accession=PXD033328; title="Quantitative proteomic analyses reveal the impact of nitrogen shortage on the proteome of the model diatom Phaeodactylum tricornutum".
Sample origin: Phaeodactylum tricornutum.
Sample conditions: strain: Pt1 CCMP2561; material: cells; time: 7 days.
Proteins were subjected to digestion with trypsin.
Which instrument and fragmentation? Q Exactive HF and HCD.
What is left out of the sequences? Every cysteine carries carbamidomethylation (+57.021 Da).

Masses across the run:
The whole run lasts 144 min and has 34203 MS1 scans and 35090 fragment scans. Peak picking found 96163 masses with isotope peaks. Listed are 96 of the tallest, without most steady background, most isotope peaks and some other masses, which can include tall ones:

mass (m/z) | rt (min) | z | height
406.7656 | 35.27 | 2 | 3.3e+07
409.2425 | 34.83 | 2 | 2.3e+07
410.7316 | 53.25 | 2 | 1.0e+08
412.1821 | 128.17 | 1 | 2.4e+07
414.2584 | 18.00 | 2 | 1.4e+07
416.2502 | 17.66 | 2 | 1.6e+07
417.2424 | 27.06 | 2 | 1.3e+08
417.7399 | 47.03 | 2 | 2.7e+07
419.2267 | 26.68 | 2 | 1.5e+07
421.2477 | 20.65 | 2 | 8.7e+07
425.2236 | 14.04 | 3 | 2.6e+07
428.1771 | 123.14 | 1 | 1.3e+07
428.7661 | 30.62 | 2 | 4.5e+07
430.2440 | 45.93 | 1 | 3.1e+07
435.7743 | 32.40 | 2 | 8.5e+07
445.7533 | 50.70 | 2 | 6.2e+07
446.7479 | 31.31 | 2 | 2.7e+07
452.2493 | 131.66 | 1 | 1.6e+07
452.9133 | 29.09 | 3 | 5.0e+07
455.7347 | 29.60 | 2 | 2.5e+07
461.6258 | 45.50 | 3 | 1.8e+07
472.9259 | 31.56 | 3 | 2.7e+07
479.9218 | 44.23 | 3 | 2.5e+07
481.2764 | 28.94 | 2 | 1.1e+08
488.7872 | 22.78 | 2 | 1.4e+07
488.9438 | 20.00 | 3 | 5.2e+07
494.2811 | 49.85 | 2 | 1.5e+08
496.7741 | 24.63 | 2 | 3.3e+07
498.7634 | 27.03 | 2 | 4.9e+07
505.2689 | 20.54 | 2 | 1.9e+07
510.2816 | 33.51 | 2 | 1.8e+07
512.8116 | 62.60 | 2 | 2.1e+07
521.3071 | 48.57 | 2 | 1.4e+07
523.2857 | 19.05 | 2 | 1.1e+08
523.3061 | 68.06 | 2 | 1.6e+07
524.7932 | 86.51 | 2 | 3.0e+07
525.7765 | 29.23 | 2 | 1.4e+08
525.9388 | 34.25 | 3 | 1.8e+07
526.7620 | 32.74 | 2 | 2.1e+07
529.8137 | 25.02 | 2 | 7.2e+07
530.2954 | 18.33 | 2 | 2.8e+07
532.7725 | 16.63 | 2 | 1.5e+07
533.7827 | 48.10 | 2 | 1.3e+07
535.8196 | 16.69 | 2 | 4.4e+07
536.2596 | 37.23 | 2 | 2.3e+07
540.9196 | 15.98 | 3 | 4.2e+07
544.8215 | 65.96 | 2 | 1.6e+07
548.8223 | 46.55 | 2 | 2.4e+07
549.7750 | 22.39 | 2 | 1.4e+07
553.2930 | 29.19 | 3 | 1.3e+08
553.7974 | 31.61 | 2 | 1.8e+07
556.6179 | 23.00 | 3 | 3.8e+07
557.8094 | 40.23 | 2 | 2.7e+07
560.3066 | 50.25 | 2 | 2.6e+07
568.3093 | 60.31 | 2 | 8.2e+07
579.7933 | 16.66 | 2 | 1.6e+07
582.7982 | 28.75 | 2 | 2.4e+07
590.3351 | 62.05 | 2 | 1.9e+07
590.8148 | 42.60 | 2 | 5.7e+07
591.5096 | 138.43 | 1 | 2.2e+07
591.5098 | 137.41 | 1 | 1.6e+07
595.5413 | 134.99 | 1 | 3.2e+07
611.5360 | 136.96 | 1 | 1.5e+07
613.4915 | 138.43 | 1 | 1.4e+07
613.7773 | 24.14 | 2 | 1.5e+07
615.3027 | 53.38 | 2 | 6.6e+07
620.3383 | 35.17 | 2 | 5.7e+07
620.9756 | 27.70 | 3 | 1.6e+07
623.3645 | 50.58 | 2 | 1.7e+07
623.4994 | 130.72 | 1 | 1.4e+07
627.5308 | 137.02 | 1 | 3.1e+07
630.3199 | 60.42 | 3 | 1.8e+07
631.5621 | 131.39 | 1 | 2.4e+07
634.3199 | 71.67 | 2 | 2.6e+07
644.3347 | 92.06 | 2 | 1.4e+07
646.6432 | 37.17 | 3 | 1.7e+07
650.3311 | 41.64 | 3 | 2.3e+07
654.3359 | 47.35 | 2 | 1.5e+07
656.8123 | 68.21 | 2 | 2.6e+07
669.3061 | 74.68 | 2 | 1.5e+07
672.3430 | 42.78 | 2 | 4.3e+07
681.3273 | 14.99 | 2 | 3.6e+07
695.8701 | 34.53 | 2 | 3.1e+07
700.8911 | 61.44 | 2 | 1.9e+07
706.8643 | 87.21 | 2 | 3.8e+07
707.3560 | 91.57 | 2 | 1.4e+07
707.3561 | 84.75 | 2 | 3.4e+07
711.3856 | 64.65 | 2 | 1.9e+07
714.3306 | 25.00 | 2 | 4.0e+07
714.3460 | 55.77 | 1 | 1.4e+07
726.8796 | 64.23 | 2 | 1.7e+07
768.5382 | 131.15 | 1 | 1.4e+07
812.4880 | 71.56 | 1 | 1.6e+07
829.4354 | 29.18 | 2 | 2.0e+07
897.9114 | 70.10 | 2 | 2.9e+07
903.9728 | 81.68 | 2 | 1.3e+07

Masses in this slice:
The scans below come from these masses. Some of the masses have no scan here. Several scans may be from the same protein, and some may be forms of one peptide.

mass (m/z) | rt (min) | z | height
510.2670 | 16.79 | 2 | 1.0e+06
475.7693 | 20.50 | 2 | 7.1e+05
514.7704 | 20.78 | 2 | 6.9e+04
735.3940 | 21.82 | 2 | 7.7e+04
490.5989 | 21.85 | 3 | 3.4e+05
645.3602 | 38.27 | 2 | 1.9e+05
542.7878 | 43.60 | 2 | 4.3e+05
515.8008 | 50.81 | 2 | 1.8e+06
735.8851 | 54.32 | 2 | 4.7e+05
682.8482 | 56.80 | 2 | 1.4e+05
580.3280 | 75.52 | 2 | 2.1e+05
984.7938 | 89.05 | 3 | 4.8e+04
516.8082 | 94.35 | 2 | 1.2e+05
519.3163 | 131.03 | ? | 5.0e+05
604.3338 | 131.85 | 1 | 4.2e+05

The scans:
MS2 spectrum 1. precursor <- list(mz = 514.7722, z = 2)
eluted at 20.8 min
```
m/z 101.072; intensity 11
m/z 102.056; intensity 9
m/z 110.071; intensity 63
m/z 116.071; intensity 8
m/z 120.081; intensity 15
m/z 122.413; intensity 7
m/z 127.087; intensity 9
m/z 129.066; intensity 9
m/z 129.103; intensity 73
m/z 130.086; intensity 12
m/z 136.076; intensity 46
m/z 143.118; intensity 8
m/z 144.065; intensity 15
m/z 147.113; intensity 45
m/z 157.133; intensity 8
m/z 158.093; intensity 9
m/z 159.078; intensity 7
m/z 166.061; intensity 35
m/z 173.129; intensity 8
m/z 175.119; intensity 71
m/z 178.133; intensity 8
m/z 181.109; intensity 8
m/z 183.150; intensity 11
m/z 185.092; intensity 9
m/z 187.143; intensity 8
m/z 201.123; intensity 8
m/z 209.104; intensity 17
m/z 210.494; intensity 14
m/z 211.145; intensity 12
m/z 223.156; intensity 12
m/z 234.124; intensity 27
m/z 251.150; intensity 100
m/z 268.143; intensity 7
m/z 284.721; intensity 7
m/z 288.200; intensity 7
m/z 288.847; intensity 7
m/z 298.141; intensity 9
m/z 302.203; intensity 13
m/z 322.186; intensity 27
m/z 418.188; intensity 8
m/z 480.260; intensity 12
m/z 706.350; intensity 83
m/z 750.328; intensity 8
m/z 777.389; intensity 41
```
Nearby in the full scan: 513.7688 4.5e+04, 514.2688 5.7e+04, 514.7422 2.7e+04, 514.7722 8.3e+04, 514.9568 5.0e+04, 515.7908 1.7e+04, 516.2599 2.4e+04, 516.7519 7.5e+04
Annotated peaks:
  102.056 Imm-E
  110.071 Imm-H
  120.081 Imm-F
  158.093 y1-NH3
  159.078 int. AS
  175.119 y1
  181.109 int. HA-CO
  209.104 int. HA
  223.156 a2
  251.150 b2
  298.141 int. APE
  322.186 b3
  480.260 y4
  706.350 b7
  777.389 y7
Best hit: LHAPEASFR with an M+1 precursor [98%]
From: Elongation factor 1-gamma (PHATRDRAFT_26176, B7FUD3)

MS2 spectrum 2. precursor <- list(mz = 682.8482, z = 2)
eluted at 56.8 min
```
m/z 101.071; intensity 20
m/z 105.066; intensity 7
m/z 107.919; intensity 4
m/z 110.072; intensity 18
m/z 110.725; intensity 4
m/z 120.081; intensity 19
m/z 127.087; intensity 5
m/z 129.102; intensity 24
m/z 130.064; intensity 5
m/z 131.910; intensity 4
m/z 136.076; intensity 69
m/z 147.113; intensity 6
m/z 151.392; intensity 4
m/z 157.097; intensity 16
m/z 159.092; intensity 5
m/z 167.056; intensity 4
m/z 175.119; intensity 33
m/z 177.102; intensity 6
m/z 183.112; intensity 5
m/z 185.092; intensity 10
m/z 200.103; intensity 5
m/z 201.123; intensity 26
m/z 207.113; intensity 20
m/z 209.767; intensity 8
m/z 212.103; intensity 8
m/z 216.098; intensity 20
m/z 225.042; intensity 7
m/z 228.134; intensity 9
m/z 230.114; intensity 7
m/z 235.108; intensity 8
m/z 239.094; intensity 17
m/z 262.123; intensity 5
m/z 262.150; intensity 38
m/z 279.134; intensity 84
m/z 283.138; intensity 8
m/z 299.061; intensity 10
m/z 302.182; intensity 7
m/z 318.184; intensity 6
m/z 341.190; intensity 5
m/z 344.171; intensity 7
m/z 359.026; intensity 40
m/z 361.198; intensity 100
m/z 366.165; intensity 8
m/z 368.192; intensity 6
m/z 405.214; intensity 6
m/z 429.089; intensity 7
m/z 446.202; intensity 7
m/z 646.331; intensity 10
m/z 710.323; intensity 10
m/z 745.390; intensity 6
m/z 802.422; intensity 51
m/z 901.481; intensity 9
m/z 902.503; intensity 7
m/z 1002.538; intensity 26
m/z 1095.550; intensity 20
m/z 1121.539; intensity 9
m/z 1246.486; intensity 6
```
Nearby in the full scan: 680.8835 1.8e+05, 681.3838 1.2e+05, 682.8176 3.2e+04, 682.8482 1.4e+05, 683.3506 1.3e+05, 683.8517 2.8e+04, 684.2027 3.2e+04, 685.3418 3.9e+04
Annotated peaks:
  101.071 Imm-Q
  136.076 Imm-Y
  159.092 Imm-W
  175.119 y1
  207.113 a2
  228.134 int. GVA
  235.108 b2
  344.171 y2-NH3
  361.198 y2
  446.202 b4-H2O
  646.331 y5
  802.422 y7
  901.481 y8
  1002.538 y9
Best hit: YAQTVGVAVDWR [90%]
From: 60S ribosomal protein L13 (PTTT1_LOCUS20560, A0A8J9X4C2)

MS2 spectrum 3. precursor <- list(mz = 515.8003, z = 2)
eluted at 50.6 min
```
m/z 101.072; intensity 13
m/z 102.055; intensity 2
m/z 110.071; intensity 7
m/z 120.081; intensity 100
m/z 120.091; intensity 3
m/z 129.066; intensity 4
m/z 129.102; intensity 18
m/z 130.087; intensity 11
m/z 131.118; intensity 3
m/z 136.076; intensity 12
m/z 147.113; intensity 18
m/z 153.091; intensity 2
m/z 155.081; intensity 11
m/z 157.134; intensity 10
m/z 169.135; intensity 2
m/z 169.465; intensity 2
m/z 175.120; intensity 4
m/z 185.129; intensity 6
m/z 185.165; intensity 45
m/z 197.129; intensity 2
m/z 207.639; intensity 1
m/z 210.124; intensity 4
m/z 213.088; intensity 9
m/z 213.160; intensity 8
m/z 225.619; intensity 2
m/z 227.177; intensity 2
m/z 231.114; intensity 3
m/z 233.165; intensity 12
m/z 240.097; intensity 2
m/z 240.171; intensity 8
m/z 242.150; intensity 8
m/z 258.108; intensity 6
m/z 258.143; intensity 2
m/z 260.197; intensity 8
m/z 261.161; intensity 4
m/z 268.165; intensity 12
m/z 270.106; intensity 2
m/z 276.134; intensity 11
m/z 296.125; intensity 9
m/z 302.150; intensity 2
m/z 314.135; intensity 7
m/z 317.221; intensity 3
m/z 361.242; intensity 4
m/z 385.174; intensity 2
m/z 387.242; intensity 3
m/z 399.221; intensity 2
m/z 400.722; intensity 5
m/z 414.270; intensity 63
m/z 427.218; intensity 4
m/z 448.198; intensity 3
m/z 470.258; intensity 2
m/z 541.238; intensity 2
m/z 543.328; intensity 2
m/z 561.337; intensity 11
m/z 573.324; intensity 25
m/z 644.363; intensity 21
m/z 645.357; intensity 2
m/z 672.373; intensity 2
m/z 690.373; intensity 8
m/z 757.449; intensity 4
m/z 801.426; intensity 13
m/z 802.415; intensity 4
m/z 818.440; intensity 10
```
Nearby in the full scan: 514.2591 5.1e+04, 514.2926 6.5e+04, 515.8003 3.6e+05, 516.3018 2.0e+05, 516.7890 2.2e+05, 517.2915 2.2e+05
Annotated peaks:
  101.072 Imm-Q
  102.055 Imm-E
  120.081 Imm-F
  129.102 y1-H2O
  130.087 y1-NH3
  147.113 y1
  155.081 int. PG
  185.165 a2
  207.639 y4(2+)
  213.160 b2
  240.097 int. QE-H2O
  242.150 int. LQ
  258.108 int. QE
  260.197 y2
  268.165 int. PGI
  302.150 int. FPG
  317.221 y3
  400.722 y7-H2O(2+)
  414.270 y4
  470.258 b4
  561.337 y5
  672.373 y6-H2O
  690.373 y6
  801.426 y7-NH3
  818.440 y7
Best hit: VLQEFPGIK [99%]
From: HMG box domain-containing protein (PTTT1_LOCUS14154, A0A8J9T9H9)
Another precursor seems to contribute: GAFLAPDTLK, 2+, precursor 516.79. Ions: b2 129.066, b3 276.134, y3 361.242, y5 573.324, y6 644.363, y7 757.449

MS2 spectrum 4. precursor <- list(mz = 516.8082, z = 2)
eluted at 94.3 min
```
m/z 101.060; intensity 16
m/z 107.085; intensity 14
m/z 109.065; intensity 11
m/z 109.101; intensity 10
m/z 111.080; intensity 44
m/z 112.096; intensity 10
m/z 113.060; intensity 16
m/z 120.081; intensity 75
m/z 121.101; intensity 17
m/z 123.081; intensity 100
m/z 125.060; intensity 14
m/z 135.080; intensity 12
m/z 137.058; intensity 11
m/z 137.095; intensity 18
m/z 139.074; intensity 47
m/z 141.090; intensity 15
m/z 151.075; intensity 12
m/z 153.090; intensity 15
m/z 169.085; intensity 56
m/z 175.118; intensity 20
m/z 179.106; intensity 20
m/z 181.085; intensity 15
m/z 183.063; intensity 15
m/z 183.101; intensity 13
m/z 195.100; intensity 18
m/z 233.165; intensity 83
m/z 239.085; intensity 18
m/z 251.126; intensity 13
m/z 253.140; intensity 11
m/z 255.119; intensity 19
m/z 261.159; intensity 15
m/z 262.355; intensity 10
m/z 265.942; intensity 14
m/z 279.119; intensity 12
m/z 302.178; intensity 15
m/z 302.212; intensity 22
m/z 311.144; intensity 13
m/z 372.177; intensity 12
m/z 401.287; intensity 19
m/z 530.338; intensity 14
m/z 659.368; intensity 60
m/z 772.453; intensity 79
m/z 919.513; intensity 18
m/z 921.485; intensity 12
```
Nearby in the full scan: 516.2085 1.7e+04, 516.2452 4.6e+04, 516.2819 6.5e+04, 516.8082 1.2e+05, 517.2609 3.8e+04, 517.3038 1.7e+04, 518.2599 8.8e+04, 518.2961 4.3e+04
Annotated peaks:
  120.081 Imm-F
  175.118 y1
  233.165 a2
  261.159 b2
  372.177 int. IEE
  401.287 y3
  530.338 y4
  659.368 y5
  772.453 y6
  919.513 y7
Best hit: LFIEEILR [99%]
From: UDP-glucose 4-epimerase (GALE1, B5Y3S0)

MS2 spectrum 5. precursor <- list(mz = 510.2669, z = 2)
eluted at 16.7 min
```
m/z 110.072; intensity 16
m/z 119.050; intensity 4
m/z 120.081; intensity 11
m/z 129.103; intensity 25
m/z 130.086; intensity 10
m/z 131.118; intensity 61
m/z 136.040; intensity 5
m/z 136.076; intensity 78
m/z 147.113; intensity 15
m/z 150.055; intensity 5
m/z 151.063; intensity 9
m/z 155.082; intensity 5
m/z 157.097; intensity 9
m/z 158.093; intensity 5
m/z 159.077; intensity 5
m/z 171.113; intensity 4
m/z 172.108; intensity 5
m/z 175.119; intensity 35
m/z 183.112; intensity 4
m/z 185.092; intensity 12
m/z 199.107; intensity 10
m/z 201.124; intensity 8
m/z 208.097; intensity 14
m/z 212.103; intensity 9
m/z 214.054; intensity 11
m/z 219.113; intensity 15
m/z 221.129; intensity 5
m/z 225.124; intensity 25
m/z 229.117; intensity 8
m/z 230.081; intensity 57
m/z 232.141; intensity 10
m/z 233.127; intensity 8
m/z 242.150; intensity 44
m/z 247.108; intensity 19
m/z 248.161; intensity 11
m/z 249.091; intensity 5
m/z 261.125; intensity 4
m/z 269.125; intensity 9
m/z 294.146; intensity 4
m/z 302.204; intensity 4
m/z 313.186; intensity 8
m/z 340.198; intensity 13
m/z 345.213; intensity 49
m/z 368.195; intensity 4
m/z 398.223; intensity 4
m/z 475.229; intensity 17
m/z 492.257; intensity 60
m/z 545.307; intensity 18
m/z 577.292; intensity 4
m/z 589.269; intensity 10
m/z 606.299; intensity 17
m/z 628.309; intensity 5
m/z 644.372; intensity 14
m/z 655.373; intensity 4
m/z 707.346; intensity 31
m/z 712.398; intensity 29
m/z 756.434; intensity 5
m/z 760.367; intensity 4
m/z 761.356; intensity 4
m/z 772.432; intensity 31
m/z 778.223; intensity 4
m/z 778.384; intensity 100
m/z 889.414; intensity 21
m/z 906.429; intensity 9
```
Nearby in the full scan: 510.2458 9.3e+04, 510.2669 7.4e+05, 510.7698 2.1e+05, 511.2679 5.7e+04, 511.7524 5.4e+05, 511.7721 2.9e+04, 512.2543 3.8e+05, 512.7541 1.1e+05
Annotated peaks:
  136.076 Imm-Y
  158.093 y1-NH3
  175.119 y1
  212.103 int. NP
  225.124 b2-NH3
  232.141 y2
  233.127 int. PY-CO
  242.150 b2
  261.125 int. PY
  313.186 b3
  475.229 y4-NH3
  492.257 y4
  589.269 y5-NH3
  606.299 y5
  707.346 y6
  760.367 y7-H2O
  761.356 y7-NH3
  778.384 y7
  889.414 y8-NH3
Best hit: LQATNPYGR [99%]
From: UDP-glucose 4-epimerase (GALE1, B5Y3S0)

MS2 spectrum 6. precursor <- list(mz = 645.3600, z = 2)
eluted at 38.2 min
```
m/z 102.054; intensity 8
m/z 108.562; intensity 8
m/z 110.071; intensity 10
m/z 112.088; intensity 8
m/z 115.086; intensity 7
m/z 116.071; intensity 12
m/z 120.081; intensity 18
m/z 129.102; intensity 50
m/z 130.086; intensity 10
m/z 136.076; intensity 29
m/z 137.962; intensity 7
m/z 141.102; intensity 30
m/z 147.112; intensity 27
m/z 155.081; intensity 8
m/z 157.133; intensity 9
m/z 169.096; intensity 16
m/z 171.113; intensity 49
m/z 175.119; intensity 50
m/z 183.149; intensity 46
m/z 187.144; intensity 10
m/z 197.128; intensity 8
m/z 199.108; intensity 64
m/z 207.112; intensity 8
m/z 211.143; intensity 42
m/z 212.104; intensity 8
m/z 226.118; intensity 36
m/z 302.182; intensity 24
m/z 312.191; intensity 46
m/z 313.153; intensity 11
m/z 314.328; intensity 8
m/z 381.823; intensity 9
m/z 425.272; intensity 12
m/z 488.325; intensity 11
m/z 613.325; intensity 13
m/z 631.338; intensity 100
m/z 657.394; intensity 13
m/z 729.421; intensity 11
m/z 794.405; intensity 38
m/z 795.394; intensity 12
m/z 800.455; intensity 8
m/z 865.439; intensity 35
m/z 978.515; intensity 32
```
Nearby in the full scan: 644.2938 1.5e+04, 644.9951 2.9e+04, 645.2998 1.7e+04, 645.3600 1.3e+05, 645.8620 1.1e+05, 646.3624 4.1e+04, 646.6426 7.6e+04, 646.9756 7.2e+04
Annotated peaks:
  129.102 y1-H2O
  130.086 y1-NH3
  136.076 Imm-Y
  147.112 y1
  171.113 a2
  183.149 int. PI-CO
  199.108 b2
  211.143 int. PI
  226.118 int. PQ
  312.191 b3
  425.272 b4
  613.325 y6-H2O
  631.338 y6
  794.405 y7
  865.439 y8
  978.515 y9
Best hit: TPIIAYPQSATK [99%]
From: Peptidase M24 domain-containing protein (PTTT1_LOCUS1645, A0A8J9X2G2)

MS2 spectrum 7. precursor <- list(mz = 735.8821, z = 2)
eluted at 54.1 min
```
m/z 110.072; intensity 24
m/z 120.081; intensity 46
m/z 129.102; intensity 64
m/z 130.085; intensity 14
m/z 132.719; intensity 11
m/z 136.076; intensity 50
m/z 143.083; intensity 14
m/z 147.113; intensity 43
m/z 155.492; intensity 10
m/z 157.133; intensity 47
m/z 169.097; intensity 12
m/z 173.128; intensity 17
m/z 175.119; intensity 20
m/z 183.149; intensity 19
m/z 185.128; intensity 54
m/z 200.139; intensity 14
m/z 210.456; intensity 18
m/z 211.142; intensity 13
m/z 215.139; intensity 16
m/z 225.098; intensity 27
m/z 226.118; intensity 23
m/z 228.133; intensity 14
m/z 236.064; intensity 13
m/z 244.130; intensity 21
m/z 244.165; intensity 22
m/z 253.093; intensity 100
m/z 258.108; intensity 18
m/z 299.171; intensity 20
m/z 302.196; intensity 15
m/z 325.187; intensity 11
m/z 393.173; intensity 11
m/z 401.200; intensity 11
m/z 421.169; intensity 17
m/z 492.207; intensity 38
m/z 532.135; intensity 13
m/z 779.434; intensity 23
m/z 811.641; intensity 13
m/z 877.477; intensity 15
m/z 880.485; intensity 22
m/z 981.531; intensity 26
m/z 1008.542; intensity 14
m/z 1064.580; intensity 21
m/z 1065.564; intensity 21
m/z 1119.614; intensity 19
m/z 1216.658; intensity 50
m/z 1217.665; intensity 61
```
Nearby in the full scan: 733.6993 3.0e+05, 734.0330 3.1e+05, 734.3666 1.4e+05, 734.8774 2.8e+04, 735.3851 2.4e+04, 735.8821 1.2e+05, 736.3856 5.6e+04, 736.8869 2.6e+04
Annotated peaks:
  120.081 Imm-F
  143.083 b2
  175.119 y1
  226.118 b3-H2O
  244.130 b3
  325.187 b4-H2O
  779.434 y7
  880.485 y8
  981.531 y9
Best hit: AATVM(ox)TTTAATLFR [90%]
From: Cyclic nucleotide-binding domain-containing protein (PTTT1_LOCUS46692, A0A8J9SDY8)

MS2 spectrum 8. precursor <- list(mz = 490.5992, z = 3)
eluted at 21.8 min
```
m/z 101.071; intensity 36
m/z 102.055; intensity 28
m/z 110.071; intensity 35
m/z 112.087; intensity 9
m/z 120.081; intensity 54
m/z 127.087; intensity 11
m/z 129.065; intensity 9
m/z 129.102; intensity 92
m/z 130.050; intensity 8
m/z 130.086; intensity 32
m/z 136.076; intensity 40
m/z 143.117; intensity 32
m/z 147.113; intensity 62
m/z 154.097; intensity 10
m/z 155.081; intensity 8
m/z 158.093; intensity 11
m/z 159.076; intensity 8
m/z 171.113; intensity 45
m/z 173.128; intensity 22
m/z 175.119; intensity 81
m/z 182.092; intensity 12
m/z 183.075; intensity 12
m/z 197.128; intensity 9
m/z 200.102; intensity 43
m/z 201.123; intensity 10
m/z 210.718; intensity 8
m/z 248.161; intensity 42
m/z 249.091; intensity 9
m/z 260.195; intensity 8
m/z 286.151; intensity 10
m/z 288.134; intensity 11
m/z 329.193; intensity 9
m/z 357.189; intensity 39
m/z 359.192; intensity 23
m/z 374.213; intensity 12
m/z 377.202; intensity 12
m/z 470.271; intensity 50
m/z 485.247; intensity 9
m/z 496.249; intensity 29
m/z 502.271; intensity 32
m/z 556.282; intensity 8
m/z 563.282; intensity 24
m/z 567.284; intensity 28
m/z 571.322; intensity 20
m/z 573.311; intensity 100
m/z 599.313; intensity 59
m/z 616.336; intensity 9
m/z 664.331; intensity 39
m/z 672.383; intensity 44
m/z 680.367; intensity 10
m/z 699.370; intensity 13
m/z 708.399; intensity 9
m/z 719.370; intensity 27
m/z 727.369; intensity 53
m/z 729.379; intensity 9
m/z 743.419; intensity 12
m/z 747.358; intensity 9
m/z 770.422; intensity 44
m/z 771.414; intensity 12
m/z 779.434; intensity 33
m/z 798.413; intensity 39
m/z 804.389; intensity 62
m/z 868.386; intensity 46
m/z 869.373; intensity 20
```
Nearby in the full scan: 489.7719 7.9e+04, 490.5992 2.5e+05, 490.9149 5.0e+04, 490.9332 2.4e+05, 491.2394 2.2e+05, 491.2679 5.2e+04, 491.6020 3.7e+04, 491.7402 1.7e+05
Annotated peaks:
  101.071 Imm-Q
  102.055 Imm-E
  112.087 Imm-R-NH3
  158.093 y1-NH3
  175.119 y1
  286.151 y2-NH3
  329.193 a3
  357.189 b3
  374.213 y3
  470.271 b4
  485.247 y4-NH3
  502.271 y4
  556.282 y5-NH3
  571.322 a5
  573.311 y5
  599.313 b5
  672.383 y6
  727.369 b6
  743.419 y7
  798.413 b7
Best hit: RAELEQAVAQAQR [99%]
From: TNase-like domain-containing protein (PHATRDRAFT_45339, B7FXC3)

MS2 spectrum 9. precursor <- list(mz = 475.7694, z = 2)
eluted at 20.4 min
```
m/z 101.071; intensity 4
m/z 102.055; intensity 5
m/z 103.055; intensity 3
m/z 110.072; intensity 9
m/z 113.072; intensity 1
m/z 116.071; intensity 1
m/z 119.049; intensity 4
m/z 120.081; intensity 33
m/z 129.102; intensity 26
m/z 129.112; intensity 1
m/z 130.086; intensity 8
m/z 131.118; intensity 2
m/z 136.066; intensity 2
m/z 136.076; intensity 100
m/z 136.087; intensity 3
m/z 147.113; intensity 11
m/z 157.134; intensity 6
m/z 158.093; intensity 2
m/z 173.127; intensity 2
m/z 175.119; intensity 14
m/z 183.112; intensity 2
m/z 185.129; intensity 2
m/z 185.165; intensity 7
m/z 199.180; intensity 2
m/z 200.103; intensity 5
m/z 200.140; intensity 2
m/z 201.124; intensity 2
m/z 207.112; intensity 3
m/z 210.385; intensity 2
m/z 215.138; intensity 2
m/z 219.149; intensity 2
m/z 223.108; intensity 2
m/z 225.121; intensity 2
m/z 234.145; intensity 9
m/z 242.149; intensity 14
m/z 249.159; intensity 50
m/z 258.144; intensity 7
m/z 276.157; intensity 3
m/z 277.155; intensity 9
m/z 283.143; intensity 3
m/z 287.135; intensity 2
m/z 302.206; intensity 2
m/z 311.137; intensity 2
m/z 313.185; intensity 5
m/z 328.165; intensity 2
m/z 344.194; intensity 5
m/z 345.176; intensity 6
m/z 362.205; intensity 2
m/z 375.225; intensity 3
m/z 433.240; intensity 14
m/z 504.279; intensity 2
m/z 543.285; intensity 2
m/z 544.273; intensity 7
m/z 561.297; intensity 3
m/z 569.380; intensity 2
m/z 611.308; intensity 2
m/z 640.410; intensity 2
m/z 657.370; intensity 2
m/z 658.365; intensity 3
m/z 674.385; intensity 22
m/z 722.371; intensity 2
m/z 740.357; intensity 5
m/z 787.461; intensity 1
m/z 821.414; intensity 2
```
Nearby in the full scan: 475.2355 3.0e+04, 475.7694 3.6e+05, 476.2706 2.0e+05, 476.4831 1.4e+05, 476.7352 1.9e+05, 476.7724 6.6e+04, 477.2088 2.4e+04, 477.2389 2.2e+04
Annotated peaks:
  101.071 Imm-Q
  129.102 y1-H2O
  130.086 y1-NH3
  136.076 Imm-Y
  147.113 y1
  200.103 int. QA
  234.145 y2
  242.149 int. LQ
  249.159 a2
  277.155 b2
  287.135 int. AQS
  313.185 int. LQA
  344.194 y3-H2O
  345.176 y3-NH3
  362.205 y3
  433.240 y4
  543.285 y5-H2O
  544.273 y5-NH3
  561.297 y5
  674.385 y6
  787.461 y7
Best hit: YILQAQSK [99%]
From: Cyclic nucleotide-binding domain-containing protein (PTTT1_LOCUS46692, A0A8J9SDY8)

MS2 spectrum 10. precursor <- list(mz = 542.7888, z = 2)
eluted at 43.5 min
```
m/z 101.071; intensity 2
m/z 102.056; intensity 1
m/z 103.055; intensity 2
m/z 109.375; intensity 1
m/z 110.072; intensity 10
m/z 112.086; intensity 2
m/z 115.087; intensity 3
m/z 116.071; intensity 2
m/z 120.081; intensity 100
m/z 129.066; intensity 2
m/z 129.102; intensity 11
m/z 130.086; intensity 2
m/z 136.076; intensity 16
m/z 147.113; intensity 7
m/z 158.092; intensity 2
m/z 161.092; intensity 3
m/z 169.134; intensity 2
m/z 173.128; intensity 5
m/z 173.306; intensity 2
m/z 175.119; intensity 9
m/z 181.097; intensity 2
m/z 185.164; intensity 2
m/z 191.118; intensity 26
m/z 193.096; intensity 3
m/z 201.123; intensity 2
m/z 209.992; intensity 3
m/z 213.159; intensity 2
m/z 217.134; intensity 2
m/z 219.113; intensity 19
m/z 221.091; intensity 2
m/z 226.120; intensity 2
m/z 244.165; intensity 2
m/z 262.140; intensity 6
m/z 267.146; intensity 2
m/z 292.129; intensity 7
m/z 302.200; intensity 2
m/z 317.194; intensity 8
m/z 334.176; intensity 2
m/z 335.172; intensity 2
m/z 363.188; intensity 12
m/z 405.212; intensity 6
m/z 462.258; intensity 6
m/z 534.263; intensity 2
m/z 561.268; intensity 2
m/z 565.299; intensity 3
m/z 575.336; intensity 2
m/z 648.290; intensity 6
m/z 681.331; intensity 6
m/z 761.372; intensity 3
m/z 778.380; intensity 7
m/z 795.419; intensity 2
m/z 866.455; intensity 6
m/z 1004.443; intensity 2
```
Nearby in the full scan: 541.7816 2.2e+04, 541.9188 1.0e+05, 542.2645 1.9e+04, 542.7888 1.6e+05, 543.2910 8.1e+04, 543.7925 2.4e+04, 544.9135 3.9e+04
Annotated peaks:
  101.071 int. AG-CO
  120.081 Imm-F
  129.066 int. AG
  129.102 y1-H2O
  130.086 y1-NH3
  136.076 Imm-Y
  147.113 y1
  173.128 int. VT-CO
  185.164 int. LV-CO
  191.118 a2
  193.096 int. GY-CO
  201.123 int. VT
  213.159 int. LV
  219.113 b2
  221.091 int. GY
  262.140 y2
  292.129 int. AGY
  334.176 int. GYL
  363.188 y3
  405.212 int. AGYL
  462.258 y4
  575.336 y5
  795.419 y7
  866.455 y8
Best hit: FAAGYLVTDK [99%]
From: Uncharacterized protein (PTTT1_LOCUS28872, A0A8J9T5T7)

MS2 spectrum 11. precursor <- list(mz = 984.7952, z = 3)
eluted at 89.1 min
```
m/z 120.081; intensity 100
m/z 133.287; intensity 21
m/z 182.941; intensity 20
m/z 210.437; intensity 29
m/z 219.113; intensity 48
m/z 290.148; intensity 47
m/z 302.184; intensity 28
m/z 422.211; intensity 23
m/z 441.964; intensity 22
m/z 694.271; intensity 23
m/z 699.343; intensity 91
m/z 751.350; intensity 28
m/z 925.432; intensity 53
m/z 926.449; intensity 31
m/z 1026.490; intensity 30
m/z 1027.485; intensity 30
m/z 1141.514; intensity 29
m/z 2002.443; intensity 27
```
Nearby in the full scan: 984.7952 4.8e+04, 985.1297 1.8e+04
Annotated peaks:
  120.081 Imm-F
  219.113 b2
  290.148 b3
  699.343 y5
  925.432 y7
  1026.490 y8
  1027.485 y8 13C
  1141.514 y9
Best hit: FAAYVNDGQNKLDDIFDTPEPYYTR [90%]
From: peptidylprolyl isomerase (PHATRDRAFT_12411, B7FZL3)

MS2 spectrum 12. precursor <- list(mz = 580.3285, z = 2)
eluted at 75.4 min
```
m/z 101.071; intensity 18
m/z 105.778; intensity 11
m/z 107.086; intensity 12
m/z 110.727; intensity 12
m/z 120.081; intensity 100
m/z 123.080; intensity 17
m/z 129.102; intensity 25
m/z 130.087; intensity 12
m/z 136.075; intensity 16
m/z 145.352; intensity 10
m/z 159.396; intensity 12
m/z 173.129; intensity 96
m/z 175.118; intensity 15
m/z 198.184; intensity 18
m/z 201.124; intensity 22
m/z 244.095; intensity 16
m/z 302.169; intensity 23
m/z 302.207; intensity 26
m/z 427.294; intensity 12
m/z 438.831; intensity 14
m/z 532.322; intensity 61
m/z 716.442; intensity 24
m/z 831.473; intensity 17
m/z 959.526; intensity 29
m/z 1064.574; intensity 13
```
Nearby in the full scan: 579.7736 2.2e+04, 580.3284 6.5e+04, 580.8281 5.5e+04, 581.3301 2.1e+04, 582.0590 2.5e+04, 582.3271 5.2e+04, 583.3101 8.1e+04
Annotated peaks:
  101.071 Imm-Q
  120.081 Imm-F
  173.129 a2
  175.118 y1
  201.124 b2
  532.322 y4
  716.442 y6
  831.473 y7
  959.526 y8
Best hit: TVQDALPLFR [99%]
From: protein xylosyltransferase (PTTT1_LOCUS7355, A0A8J9SZM0)

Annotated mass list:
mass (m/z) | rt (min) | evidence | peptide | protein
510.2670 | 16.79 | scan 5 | LQATNPYGR | GALE1
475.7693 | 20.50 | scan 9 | YILQAQSK | Cyclic nucleotide-binding domain-containing protein (A0A8J9SDY8)
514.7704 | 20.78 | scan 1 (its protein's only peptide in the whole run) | LHAPEASFR with an M+1 precursor | Elongation factor 1-gamma (B7FUD3) (rests on one peptide)
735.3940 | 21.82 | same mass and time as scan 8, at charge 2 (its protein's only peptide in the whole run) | RAELEQAVAQAQR | TNase-like domain-containing protein (B7FXC3) (rests on one peptide)
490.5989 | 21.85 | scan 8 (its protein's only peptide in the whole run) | RAELEQAVAQAQR | TNase-like domain-containing protein (B7FXC3) (rests on one peptide)
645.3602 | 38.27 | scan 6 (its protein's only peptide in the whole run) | TPIIAYPQSATK | Peptidase M24 domain-containing protein (A0A8J9X2G2) (rests on one peptide)
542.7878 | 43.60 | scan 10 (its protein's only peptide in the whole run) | FAAGYLVTDK | Uncharacterized protein (A0A8J9T5T7) (rests on one peptide)
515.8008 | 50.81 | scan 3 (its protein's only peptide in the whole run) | VLQEFPGIK | HMG box domain-containing protein (A0A8J9T9H9) (rests on one peptide)
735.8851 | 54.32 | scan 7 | AATVM(ox)TTTAATLFR | Cyclic nucleotide-binding domain-containing protein (A0A8J9SDY8)
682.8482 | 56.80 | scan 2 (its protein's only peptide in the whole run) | YAQTVGVAVDWR | 60S ribosomal protein L13 (A0A8J9X4C2) (rests on one peptide)
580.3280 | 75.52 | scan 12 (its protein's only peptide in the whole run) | TVQDALPLFR | protein xylosyltransferase (A0A8J9SZM0) (rests on one peptide)
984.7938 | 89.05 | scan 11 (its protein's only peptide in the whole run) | FAAYVNDGQNKLDDIFDTPEPYYTR | peptidylprolyl isomerase (B7FZL3) (rests on one peptide)
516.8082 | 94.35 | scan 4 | LFIEEILR | GALE1
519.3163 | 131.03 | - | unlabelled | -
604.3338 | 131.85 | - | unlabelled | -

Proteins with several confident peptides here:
- Scans 4 and 5: 2 peptides of UDP-glucose 4-epimerase (GALE1, B5Y3S0). These scans cover residues 153-161 and 164-171 of its 358 residues.
- Scans 7 and 9: 2 peptides of Cyclic nucleotide-binding domain-containing protein (PTTT1_LOCUS46692, A0A8J9SDY8). These scans cover residues 102-115 and 123-130 of its 261 residues.